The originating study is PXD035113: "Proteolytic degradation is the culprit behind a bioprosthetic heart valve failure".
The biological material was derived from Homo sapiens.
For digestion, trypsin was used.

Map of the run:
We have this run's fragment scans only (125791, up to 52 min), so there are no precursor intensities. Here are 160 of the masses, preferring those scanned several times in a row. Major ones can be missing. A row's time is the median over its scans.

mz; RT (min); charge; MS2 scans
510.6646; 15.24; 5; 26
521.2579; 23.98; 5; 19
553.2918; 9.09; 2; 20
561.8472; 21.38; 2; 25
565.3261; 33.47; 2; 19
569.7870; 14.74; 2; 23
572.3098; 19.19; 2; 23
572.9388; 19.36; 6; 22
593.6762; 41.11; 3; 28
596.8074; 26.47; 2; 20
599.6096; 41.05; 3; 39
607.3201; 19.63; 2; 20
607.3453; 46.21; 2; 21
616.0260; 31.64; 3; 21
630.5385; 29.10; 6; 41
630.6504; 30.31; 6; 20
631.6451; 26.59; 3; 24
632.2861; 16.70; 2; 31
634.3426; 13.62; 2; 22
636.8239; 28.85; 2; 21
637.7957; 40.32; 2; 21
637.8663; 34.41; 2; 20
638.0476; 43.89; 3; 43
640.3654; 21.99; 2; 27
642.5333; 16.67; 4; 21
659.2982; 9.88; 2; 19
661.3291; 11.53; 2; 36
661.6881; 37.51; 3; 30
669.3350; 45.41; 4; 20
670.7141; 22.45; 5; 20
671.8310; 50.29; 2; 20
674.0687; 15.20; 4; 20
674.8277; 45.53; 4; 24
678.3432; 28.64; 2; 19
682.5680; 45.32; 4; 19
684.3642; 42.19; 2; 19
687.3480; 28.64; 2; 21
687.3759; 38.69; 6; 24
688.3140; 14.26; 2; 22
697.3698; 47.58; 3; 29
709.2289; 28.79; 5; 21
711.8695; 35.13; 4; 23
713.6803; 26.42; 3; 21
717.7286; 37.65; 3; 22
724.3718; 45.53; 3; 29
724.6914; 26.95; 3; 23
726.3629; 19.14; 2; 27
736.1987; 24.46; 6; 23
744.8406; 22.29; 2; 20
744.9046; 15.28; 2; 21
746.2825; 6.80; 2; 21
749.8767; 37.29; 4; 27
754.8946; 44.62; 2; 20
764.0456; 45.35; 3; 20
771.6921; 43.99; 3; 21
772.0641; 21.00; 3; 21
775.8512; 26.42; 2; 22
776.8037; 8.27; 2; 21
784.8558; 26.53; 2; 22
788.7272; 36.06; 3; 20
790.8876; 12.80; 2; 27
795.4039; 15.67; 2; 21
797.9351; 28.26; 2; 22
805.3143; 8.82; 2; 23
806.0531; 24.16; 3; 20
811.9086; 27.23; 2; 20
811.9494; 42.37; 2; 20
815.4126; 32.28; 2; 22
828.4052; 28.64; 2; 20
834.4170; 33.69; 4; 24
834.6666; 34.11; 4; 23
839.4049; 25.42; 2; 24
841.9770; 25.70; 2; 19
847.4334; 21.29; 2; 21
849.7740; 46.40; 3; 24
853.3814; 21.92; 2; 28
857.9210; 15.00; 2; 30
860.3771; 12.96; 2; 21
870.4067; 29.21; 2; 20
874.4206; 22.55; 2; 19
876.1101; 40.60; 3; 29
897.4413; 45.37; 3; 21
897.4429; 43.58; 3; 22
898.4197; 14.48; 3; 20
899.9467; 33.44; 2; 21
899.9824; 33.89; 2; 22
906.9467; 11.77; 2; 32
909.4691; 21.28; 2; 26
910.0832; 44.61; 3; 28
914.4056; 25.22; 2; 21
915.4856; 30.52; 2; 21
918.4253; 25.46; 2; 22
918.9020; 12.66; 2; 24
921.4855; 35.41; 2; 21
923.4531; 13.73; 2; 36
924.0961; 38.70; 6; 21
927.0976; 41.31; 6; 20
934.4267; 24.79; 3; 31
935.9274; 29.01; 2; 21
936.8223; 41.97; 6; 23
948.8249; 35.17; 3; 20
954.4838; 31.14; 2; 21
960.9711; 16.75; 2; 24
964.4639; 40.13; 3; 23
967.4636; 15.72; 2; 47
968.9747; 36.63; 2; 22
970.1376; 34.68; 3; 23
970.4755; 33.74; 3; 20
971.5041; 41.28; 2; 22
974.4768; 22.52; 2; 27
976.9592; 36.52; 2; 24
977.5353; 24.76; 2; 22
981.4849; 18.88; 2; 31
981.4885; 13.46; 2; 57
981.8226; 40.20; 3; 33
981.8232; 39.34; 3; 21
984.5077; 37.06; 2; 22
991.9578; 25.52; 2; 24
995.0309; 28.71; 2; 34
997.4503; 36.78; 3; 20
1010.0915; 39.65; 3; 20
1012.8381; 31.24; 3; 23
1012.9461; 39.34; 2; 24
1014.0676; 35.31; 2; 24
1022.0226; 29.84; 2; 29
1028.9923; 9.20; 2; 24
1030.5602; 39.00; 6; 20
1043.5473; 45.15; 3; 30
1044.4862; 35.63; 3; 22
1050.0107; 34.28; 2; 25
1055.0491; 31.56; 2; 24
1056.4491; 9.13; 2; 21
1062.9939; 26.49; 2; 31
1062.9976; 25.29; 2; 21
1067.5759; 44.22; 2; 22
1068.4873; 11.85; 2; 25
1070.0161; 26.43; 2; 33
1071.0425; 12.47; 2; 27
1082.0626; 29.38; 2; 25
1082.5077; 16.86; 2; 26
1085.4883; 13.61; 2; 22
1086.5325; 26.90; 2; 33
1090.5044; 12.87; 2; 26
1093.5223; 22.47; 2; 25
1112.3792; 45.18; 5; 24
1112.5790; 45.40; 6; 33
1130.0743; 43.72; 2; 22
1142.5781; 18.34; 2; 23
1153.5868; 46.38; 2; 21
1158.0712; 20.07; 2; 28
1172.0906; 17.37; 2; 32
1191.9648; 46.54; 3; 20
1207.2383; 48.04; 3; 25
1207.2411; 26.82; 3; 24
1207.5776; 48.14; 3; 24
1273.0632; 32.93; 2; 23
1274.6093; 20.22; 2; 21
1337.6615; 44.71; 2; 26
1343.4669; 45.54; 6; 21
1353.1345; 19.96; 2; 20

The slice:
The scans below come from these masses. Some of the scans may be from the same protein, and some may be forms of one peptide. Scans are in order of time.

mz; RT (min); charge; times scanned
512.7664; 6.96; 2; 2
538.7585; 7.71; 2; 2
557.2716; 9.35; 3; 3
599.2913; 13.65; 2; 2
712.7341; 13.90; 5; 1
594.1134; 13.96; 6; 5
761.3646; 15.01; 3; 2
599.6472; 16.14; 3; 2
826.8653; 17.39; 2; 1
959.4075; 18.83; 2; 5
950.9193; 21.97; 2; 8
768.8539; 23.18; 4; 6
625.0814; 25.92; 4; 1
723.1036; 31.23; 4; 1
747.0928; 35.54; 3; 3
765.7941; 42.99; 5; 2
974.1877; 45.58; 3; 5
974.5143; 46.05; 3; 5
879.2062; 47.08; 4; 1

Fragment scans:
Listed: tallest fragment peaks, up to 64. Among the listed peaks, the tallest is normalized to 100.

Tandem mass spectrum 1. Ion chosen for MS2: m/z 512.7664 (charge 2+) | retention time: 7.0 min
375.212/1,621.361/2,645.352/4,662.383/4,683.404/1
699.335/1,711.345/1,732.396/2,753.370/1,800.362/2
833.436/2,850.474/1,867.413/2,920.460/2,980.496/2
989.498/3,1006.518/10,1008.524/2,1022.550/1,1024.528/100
Peak assignments:
y5: 662.38
y6 2+: 375.21
y7: 850.47
b7: 753.37
y5-NH3: 645.35
y6-NH3: 732.40
y7-NH3: 833.44
y8-NH3: 920.46
precursor: 1024.53
Sequence: SSTSPHRPR (confidence 0.90)
From: Plasminogen (PLG, P00747)

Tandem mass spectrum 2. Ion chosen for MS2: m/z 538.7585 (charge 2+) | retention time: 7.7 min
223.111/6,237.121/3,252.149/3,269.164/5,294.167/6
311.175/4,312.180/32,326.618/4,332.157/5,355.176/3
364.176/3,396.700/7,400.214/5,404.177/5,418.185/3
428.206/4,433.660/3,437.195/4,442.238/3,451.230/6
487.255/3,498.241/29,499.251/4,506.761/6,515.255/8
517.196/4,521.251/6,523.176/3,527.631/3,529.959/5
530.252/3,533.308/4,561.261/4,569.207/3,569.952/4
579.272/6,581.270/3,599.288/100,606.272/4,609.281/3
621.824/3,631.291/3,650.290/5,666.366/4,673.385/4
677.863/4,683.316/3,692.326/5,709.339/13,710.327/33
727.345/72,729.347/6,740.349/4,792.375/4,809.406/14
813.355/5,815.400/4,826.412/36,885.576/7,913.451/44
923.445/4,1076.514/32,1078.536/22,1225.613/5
Peak assignments:
y2: 312.18
y4: 498.24
y5: 599.29
y6: 727.35
y6 2+: 364.18
y7: 826.41
y8: 913.45
b5: 579.27
y2-H2O: 294.17
y5-H2O: 581.27
y6-H2O: 709.34
y6-NH3: 710.33
y6-H2O 2+: 355.18
b3-H2O: 332.16
b5-H2O: 561.26
precursor: 1076.51
Sequence: YSVQTADHR (confidence 0.99)
From: Fascin (FSCN1, Q16658)

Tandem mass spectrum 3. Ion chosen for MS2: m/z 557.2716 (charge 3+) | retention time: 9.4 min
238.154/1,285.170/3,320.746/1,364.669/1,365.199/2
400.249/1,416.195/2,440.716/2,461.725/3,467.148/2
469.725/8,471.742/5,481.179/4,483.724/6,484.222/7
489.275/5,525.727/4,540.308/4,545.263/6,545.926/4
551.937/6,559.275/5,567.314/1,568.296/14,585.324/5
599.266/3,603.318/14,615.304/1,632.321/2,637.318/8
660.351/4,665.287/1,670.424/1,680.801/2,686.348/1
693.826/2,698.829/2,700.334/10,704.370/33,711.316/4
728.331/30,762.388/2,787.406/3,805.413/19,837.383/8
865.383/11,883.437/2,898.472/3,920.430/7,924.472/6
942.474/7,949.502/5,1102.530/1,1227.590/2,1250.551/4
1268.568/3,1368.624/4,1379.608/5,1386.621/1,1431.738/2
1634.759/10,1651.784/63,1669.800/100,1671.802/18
Peak assignments:
y4: 489.28
y5: 603.32
y6: 704.37
y7: 805.41
y8: 942.47
y8 2+: 471.74
b2: 285.17
b4: 568.30
b5: 728.33
b5 2+: 364.67
b6: 865.38
b7 2+: 483.72
b10: 1268.57
y6-H2O: 686.35
y7-H2O: 787.41
y8-H2O: 924.47
y11-NH3: 1368.62
b3-NH3: 365.20
b5-NH3: 711.32
b8-NH3 2+: 525.73
b10-H2O: 1250.55
b11-NH3: 1379.61
a4: 540.31
a5: 700.33
precursor: 1669.80
Sequence: [Carbamidomethyl]-RAPWC[Carbamidomethyl]HTTNSQVR (confidence 0.70)
From: Plasminogen (PLG, P00747), if the peptide is right

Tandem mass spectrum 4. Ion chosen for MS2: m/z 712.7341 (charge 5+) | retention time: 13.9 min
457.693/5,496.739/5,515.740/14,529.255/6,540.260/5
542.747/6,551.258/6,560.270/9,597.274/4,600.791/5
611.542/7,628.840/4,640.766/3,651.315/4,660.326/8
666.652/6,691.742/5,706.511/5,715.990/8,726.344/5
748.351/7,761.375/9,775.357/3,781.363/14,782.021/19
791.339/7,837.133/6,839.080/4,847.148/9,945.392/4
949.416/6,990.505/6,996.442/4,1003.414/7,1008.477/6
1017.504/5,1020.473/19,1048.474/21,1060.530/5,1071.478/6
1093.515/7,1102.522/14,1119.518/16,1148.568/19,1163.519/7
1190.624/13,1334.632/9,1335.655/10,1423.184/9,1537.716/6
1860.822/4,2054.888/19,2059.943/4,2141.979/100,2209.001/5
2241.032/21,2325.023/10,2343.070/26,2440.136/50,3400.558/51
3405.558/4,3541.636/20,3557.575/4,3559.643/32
Peak assignments:
y6: 761.38
y8: 990.51
y10: 1148.57
y11: 1334.63
y15: 1860.82
y17: 2054.89
y18: 2141.98
y18 2+: 1071.48
y19: 2241.03
y20 3+: 781.36
b9: 949.42
b10: 1048.47
b11: 1119.52
b11 2+: 560.27
b13 2+: 660.33
y20-NH3: 2325.02
b10-H2O 2+: 515.74
b11-H2O 2+: 551.26
b12-H2O 2+: 600.79
b13-H2O 2+: 651.32
b21-NH3: 2209.00
precursor: 3559.64
Sequence: GTGENYRGNVAVTVSGHTC[Carbamidomethyl]QHWSAQTPHTHNR (confidence 0.90)
From: Plasminogen (PLG, P00747)

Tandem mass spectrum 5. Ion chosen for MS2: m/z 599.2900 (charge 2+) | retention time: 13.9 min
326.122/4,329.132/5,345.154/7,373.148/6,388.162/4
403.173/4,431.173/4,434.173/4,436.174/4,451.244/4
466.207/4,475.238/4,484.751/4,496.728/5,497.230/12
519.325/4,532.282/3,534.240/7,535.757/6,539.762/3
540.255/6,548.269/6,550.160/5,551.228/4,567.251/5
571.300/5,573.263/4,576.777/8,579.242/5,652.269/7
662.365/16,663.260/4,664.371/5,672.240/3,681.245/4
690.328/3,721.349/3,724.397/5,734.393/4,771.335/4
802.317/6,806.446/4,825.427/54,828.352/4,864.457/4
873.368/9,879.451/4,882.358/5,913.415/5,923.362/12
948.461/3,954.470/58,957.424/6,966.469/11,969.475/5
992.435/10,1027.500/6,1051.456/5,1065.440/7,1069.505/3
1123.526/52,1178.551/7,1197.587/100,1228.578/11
Peak assignments:
y5: 662.37
y6: 825.43
y7: 954.47
b2: 373.15
b6: 923.36
b7: 1051.46
a2: 345.15
int(C[Carbamidomethyl]NL): 388.16
int(YC[Carbamidomethyl]NL): 551.23
Sequence: [Carbamidomethyl]-WEYC[Carbamidomethyl]NLKK (confidence 0.85)
From: Plasminogen (PLG, P00747)

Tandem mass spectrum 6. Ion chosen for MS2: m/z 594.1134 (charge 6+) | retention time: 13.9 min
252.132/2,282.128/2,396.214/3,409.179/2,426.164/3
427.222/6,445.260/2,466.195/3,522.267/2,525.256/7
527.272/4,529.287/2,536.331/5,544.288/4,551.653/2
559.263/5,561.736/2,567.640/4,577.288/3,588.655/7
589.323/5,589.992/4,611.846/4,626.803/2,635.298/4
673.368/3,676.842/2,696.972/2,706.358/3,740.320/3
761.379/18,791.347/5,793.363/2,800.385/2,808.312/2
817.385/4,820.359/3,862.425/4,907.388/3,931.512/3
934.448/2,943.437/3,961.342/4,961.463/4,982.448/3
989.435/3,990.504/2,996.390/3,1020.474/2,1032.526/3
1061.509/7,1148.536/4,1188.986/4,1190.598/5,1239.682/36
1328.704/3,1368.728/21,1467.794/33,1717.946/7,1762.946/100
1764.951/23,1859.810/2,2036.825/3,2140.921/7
Peak assignments:
y4: 527.27
y6: 761.38
y7: 862.43
y8: 990.50
y9: 1061.51
y10: 1148.54
y13 2+: 800.39
y9-H2O 2+: 522.27
b8-H2O 2+: 409.18
Sequence: GTGENYRGNVAVTVSGHTC[Carbamidomethyl]QHWSAQTPHTHNR (confidence 0.60)
From: Plasminogen (PLG, P00747), if the peptide is right

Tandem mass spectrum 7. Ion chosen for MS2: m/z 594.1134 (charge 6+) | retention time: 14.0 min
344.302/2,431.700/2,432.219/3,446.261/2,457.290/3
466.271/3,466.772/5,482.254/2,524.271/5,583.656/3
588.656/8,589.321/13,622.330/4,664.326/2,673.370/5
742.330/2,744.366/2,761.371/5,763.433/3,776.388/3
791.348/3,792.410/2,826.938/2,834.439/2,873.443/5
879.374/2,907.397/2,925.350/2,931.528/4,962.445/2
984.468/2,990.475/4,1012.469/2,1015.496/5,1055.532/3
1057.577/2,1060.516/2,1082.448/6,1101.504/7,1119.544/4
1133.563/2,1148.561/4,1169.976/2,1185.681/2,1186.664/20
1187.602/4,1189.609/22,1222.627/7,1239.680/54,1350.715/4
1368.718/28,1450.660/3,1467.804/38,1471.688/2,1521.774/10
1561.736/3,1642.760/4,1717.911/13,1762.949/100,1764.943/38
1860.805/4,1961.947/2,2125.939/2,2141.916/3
Peak assignments:
y5: 664.33
y6: 761.37
y8: 990.48
y12: 1471.69
y15: 1860.81
y18: 2141.92
b11-H2O: 1101.50
b15-H2O 2+: 744.37
Sequence: GTGENYRGNVAVTVSGHTC[Carbamidomethyl]QHWSAQTPHTHNR (confidence 0.60)
From: Plasminogen (PLG, P00747), if the peptide is right

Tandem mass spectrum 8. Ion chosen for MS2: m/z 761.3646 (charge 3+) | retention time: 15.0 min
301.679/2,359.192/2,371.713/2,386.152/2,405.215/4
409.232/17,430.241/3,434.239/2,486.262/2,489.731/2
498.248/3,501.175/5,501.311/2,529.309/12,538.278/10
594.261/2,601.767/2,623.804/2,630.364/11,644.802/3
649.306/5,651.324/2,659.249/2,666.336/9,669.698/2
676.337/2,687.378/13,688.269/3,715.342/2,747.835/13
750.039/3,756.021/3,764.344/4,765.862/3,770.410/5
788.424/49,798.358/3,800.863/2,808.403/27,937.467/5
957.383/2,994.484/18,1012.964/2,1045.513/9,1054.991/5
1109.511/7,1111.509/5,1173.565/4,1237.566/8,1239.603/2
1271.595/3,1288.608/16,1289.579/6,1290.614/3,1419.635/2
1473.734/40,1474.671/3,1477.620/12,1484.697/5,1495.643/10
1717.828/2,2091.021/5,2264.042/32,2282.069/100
Peak assignments:
y3: 409.23
y4: 538.28
y5: 666.34
y7: 808.40
y8: 994.48
y9: 1109.51
y10: 1237.57
y12 2+: 747.84
y13 2+: 798.36
b4: 430.24
b5: 529.31
b6: 630.36
b7: 687.38
b8: 788.42
b10: 1045.51
b11: 1173.57
b12: 1288.61
b12 2+: 644.80
b13: 1474.67
y5-NH3: 649.31
y12-NH3: 1477.62
y19-NH3 2+: 1054.99
b8-H2O: 770.41
b9-H2O 2+: 434.24
b14-H2O 2+: 764.34
a5: 501.31
precursor: 2282.07
int(TVTG): 359.19
int(PC[Carbamidomethyl]Q): 386.15
int(PC[Carbamidomethyl]QD): 501.18
Sequence: RATTVTGTPC[Carbamidomethyl]QDWAAQEPHR (confidence 0.99)
From: Plasminogen (PLG, P00747)

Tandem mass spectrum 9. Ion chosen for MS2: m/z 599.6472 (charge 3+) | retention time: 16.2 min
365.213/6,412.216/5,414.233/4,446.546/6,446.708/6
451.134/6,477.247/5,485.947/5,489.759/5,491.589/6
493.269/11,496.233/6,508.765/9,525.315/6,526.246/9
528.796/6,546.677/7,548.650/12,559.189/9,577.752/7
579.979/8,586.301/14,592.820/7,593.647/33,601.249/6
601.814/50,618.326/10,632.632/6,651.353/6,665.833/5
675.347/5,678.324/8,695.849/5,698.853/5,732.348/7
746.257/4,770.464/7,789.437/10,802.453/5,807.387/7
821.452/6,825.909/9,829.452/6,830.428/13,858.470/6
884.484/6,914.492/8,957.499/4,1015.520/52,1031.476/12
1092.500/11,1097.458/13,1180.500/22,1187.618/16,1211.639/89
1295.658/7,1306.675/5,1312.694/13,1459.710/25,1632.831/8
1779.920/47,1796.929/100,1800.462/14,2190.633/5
Peak assignments:
y7: 770.46
y8: 884.48
y9 2+: 493.27
y11: 1211.64
y12: 1312.69
y15 2+: 830.43
b5: 586.30
b15 2+: 825.91
y12-NH3: 1295.66
b13-H2O 2+: 695.85
b15-H2O: 1632.83
precursor-H2O 3+: 593.65
precursor: 1796.93
Sequence: HSIFTPETNPRAGLEK (confidence 0.90)
From: Plasminogen (PLG, P00747)

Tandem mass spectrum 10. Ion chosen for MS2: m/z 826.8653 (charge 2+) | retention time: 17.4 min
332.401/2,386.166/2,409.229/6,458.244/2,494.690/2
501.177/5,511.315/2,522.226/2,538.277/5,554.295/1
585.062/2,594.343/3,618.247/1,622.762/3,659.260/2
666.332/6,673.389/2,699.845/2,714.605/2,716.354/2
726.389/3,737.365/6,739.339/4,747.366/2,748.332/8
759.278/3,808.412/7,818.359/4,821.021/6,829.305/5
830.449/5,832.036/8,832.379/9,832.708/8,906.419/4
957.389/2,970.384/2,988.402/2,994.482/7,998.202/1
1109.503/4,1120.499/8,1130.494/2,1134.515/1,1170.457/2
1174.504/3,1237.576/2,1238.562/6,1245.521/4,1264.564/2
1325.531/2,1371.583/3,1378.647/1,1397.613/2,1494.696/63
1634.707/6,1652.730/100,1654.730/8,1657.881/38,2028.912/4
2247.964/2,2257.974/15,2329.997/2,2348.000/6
Against scan 8, the neutral mass is about 629.36 Da lighter. Recurring here: scan 8's y3, y4, y5, y7, y8, y9 and y10.
Peak assignments:
y3: 409.23
y4: 538.28
y5: 666.33
y6: 737.37
y7: 808.41
y8: 994.48
y9: 1109.50
y10: 1237.58
y11: 1397.61
b9-NH3: 970.38
precursor-NH3 2+: 818.36
precursor: 1652.73
Sequence: GTPC[Carbamidomethyl]QDWAAQEPHR (confidence 0.90)
From: Plasminogen (PLG, P00747)

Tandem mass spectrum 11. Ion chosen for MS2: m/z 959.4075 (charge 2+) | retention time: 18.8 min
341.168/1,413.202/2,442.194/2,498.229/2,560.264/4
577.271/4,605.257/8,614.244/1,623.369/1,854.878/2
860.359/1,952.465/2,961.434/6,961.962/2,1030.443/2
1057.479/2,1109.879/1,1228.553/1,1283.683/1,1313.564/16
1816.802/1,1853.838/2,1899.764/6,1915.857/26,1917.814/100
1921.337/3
Peak assignments:
y8: 1030.44
y11: 1313.56
y14 2+: 860.36
b4: 442.19
b5: 605.26
precursor: 1917.81
Sequence: TPENYPN[Deamidated]AGLTM[Oxidation]NYC[Carbamidomethyl]R (confidence 0.75); or TPENYPNAGLTM[Oxidation]N[Deamidated]YC[Carbamidomethyl]R (confidence 0.05)
From: Plasminogen (PLG, P00747), if the peptide is right

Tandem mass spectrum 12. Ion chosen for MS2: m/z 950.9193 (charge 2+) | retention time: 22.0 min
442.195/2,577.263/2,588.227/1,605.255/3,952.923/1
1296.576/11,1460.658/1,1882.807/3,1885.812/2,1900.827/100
Peak assignments:
y11: 1296.58
b4: 442.20
b5: 605.26
b5-NH3: 588.23
a5: 577.26
precursor: 1900.83
Sequence: TPENYPNAGLTMNYC[Carbamidomethyl]R (confidence 0.60)
From: Plasminogen (PLG, P00747), if the peptide is right

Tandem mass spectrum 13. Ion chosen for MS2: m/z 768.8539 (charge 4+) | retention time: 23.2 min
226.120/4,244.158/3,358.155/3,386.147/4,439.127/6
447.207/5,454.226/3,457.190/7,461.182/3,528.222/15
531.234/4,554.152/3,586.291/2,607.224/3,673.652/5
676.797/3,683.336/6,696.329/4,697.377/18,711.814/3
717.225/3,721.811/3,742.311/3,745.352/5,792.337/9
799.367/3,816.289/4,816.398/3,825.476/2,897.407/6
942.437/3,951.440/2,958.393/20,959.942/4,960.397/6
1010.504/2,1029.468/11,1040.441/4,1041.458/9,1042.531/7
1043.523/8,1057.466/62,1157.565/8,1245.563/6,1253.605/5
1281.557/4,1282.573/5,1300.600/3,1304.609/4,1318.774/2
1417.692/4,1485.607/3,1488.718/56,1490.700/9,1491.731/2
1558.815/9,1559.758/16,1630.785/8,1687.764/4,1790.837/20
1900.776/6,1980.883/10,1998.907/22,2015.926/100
Peak assignments:
y6: 697.38
y7: 825.48
y9: 1042.53
y10: 1157.57
y11: 1304.61
y12 2+: 696.33
y13: 1488.72
y14: 1559.76
y15: 1630.79
y16: 1790.84
y17 2+: 959.94
y18: 2015.93
b5: 683.34
b7: 958.39
b8: 1057.47
b10: 1282.57
b11 2+: 721.81
y17-NH3 2+: 951.44
y18-NH3: 1998.91
b8-NH3: 1040.44
a8: 1029.47
int(PQ): 226.12
int(PQC[Carbamidomethyl]): 386.15
int(DYC[Carbamidomethyl]): 439.13
int(PQVE): 454.23
int(DC[Carbamidomethyl]GK): 461.18
int(PQC[Carbamidomethyl]AA): 528.22
int(DYC[Carbamidomethyl]D): 554.15
Sequence: KLYDYC[Carbamidomethyl]DVPQC[Carbamidomethyl]AAPSFDC[Carbamidomethyl]GKPQVEPK (confidence 0.99)
From: Plasminogen (PLG, P00747)

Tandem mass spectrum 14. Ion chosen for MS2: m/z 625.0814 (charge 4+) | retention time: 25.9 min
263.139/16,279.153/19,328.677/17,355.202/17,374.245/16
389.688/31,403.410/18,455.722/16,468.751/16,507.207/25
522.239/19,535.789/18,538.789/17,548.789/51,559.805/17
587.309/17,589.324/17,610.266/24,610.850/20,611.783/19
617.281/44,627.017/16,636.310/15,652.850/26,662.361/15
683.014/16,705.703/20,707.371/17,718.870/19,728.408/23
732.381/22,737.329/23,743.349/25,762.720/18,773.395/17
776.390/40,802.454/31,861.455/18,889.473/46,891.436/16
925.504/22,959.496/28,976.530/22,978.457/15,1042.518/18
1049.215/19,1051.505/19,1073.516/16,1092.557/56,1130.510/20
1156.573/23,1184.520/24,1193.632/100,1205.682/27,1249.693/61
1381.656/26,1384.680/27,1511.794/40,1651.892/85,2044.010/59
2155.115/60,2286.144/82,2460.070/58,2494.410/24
Peak assignments: no assignments
Sequence: no confident match

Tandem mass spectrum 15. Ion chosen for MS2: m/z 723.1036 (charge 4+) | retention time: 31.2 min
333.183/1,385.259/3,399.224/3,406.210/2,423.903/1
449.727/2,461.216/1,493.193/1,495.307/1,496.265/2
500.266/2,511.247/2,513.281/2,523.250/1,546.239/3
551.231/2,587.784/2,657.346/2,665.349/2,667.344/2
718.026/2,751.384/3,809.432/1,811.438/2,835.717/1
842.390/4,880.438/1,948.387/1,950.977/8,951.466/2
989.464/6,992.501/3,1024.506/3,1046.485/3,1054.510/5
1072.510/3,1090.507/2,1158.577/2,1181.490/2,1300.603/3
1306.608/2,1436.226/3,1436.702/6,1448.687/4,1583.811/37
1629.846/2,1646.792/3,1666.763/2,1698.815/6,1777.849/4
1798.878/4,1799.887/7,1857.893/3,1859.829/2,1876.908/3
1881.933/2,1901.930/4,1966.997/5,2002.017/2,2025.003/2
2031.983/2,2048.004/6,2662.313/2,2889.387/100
Peak assignments:
y3: 385.26
y11 3+: 496.27
y12: 1583.81
y13: 1698.82
y14: 1799.89
y15 2+: 950.98
y16: 2048.00
y16 2+: 1024.51
b6: 842.39
b7: 989.46
b8: 1090.51
b10: 1306.61
b19 3+: 835.72
b5-NH3: 665.35
b8-H2O: 1072.51
b20-H2O 2+: 1300.60
precursor: 2889.39
Sequence: ELRPWC[Carbamidomethyl]FTTDPNKRWELC[Carbamidomethyl]DIPR (confidence 0.90)
From: Plasminogen (PLG, P00747)

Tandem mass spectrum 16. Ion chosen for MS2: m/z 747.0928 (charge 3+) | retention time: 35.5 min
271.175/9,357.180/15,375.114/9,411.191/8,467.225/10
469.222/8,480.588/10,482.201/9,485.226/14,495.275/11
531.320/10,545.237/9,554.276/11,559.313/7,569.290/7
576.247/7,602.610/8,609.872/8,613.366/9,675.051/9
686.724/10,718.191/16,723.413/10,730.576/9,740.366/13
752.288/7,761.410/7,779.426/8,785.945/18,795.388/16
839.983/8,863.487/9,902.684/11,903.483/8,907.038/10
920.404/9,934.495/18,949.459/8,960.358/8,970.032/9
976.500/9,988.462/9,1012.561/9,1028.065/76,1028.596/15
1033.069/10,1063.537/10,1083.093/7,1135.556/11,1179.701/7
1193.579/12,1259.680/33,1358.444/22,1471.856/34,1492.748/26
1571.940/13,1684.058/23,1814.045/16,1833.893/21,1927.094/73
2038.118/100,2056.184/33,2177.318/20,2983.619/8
Peak assignments:
y4: 531.32
y6: 761.41
y8 2+: 495.28
y9 2+: 559.31
y11: 1259.68
y13: 1471.86
y14 2+: 785.95
y17: 1927.09
y18 2+: 1028.07
y19 3+: 723.41
b19 2+: 1033.07
y2-NH3: 271.18
y18-NH3: 2038.12
b4-NH3: 411.19
b8-H2O: 863.49
b17-H2O 2+: 903.48
Sequence: ALQDQLVLVAAKLDTEDKLR (confidence 0.90)
From: Angiotensinogen (AGT, P01019)

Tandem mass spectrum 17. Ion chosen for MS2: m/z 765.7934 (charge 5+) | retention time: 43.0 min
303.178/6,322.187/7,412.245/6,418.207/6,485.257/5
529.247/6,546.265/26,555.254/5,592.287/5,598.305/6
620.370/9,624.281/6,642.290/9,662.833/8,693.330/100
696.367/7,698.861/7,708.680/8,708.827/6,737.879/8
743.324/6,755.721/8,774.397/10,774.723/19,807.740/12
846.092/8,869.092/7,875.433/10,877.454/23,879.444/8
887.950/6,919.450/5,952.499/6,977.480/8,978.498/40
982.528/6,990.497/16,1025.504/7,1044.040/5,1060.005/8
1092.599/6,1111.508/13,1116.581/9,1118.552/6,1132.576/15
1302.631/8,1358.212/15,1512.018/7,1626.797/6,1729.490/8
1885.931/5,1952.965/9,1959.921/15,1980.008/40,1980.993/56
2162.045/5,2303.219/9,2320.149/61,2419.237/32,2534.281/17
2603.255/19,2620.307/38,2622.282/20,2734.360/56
Peak assignments:
y2: 303.18
y3: 418.21
y4: 546.27
y5: 693.33
y7: 877.45
y8: 978.50
b4: 485.26
b12 2+: 662.83
b18: 1980.01
b18 2+: 990.50
b21: 2320.15
b22: 2419.24
b23: 2534.28
b25: 2734.36
y4-NH3: 529.25
b8-NH3: 879.44
b24-H2O: 2603.26
b24-NH3 2+: 1302.63
int(AHL): 322.19
int(PWGVD): 555.25
int(PWGVDS): 642.29
Sequence: YAHLSARPADEIAVDRDVPWGVDSLITLAFQDQR (confidence 0.90)
From: Fascin (FSCN1, Q16658)

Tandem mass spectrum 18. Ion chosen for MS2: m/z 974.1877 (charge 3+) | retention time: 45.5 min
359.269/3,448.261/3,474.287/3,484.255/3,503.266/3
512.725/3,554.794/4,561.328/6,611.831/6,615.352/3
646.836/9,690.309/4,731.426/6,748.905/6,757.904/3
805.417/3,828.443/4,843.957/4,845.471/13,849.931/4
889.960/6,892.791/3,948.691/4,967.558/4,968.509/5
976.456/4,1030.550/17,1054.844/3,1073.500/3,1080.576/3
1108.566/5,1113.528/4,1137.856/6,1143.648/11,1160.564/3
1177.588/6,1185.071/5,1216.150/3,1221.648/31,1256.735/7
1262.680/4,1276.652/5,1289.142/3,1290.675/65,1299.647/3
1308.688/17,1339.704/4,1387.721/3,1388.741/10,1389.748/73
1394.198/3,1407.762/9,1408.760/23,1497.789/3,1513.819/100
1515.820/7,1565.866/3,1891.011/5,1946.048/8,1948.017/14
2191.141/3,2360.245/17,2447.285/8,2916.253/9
Peak assignments:
y3: 359.27
y4: 474.29
y5: 561.33
y7: 731.43
y8: 845.47
y10: 1030.55
y11: 1143.65
y12: 1256.74
y14: 1513.82
b10: 1108.57
b10 2+: 554.79
b11: 1221.65
b12: 1308.69
b13: 1407.76
b17: 1891.01
b18: 1948.02
b22: 2360.25
b23: 2447.29
b26 2+: 1387.72
y8-NH3: 828.44
y14-NH3 2+: 748.91
b6-NH3: 615.35
b12-H2O: 1290.68
b13-H2O: 1389.75
a10: 1080.58
precursor-NH3 3+: 968.51
Sequence: GLYGIKDDVFLSVPC[Carbamidomethyl]ILGQNGISDLVK (confidence 0.99)
From: L-lactate dehydrogenase A chain (LDHA, P00338)

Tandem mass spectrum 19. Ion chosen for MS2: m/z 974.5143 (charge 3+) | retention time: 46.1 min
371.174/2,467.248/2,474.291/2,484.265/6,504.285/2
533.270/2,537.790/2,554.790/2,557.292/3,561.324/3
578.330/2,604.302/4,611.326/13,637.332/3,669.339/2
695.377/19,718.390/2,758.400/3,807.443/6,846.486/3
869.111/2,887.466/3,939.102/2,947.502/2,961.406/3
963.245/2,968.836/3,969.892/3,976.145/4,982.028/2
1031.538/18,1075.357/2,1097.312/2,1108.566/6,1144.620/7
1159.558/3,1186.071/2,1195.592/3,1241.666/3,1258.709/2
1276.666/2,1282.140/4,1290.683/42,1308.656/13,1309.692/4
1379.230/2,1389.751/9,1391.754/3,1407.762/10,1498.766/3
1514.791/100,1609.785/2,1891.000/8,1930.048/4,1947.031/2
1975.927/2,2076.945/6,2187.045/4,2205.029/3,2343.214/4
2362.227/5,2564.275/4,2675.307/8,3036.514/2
Compared with scan 18, the neutral mass is about 0.98 Da heavier. The peaks in common include scan 18's b10, b10 2+, b13, b17, y4 and y5. Shifted by that mass: scan 18's y10 to 1031.54, y11 to 1144.62, y14 to 1514.79.
Peak assignments:
y4: 474.29
y5: 561.32
y10: 1031.54
y11: 1144.62
y14: 1514.79
y15 2+: 807.44
b5: 504.29
b10: 1108.57
b10 2+: 554.79
b11 2+: 611.33
b13: 1407.76
b17: 1891.00
b24 2+: 1282.14
b12-H2O: 1290.68
b13-H2O: 1389.75
b13-H2O 2+: 695.38
b22-H2O: 2343.21
b26-H2O 2+: 1379.23
precursor-NH3 3+: 968.84
int(PC[Carbamidomethyl]I): 371.17
int(PC[Carbamidomethyl]ILGQ): 669.34
Sequence: GLYGIKDDVFLSVPC[Carbamidomethyl]ILGQN[Deamidated]GISDLVK (confidence 0.85)
From: L-lactate dehydrogenase A chain (LDHA, P00338)

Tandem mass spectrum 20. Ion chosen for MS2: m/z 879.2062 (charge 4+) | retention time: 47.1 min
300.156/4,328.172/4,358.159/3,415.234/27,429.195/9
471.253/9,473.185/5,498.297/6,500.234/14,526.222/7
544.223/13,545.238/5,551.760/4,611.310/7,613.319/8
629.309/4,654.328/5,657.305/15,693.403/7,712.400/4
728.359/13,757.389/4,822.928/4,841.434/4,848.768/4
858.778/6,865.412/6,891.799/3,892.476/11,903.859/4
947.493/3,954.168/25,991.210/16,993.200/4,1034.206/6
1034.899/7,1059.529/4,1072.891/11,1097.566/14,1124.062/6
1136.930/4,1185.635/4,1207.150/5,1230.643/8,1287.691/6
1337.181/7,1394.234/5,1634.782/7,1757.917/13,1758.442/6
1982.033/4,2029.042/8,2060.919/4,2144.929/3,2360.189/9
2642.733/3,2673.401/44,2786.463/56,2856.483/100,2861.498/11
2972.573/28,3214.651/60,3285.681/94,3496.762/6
Peak assignments:
y7 2+: 415.23
y10: 1185.64
y18 2+: 1059.53
y19 2+: 1124.06
y20: 2360.19
y22 3+: 858.78
y23: 2673.40
y23 2+: 1337.18
y23 3+: 891.80
y24: 2786.46
y28: 3214.65
y29: 3285.68
b3: 300.16
b5: 544.22
b6: 657.31
b7: 728.36
b8: 841.43
b5-H2O: 526.22
a6: 629.31
int(DEL): 358.16
int(LADE): 429.20
Sequence: DLADELALVDVIEDKLKGEMMDLQHGSLFLR (confidence 0.90)
From: L-lactate dehydrogenase A chain (LDHA, P00338)

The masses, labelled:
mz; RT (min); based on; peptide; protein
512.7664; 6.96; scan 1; SSTSPHRPR; PLG
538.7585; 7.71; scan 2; YSVQTADHR; FSCN1
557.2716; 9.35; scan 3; [Carbamidomethyl]-RAPWC[Carbamidomethyl]HTTNSQVR (uncertain); PLG, if the peptide is right
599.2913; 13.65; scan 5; [Carbamidomethyl]-WEYC[Carbamidomethyl]NLKK; PLG
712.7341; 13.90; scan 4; GTGENYRGNVAVTVSGHTC[Carbamidomethyl]QHWSAQTPHTHNR; PLG
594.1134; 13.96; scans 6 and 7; GTGENYRGNVAVTVSGHTC[Carbamidomethyl]QHWSAQTPHTHNR (uncertain); PLG, if the peptide is right
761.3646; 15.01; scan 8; RATTVTGTPC[Carbamidomethyl]QDWAAQEPHR; PLG
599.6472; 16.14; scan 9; HSIFTPETNPRAGLEK; PLG
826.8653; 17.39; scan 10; GTPC[Carbamidomethyl]QDWAAQEPHR; PLG
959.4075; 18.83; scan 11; TPENYPN[Deamidated]AGLTM[Oxidation]NYC[Carbamidomethyl]R (uncertain); PLG, if the peptide is right
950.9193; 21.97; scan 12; TPENYPNAGLTMNYC[Carbamidomethyl]R (uncertain); PLG, if the peptide is right
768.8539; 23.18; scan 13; KLYDYC[Carbamidomethyl]DVPQC[Carbamidomethyl]AAPSFDC[Carbamidomethyl]GKPQVEPK; PLG
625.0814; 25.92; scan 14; unknown; -
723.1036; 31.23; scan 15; ELRPWC[Carbamidomethyl]FTTDPNKRWELC[Carbamidomethyl]DIPR; PLG
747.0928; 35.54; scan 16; ALQDQLVLVAAKLDTEDKLR; AGT
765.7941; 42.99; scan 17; YAHLSARPADEIAVDRDVPWGVDSLITLAFQDQR; FSCN1
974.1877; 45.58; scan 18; GLYGIKDDVFLSVPC[Carbamidomethyl]ILGQNGISDLVK; LDHA
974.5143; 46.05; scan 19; GLYGIKDDVFLSVPC[Carbamidomethyl]ILGQN[Deamidated]GISDLVK; LDHA
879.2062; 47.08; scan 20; DLADELALVDVIEDKLKGEMMDLQHGSLFLR; LDHA

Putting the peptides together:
- Scans 1, 4, 5, 8, 9, 10, 13 and 15: 8 peptides of Plasminogen (PLG, P00747). These scans cover residues 128-136, 240-261, 278-309, 446-453, 493-528 and 550-575 of its 810 residues. Scans 3, 6, 7, 11 and 12 may belong here too.
- Scans 2 and 17: 2 peptides of Fascin (FSCN1, Q16658). These scans cover residues 152-194 of its 493 residues.
- Scans 18, 19 and 20: 2 peptides of L-lactate dehydrogenase A chain (LDHA, P00338). These scans cover residues 43-73 and 279-305 of its 332 residues.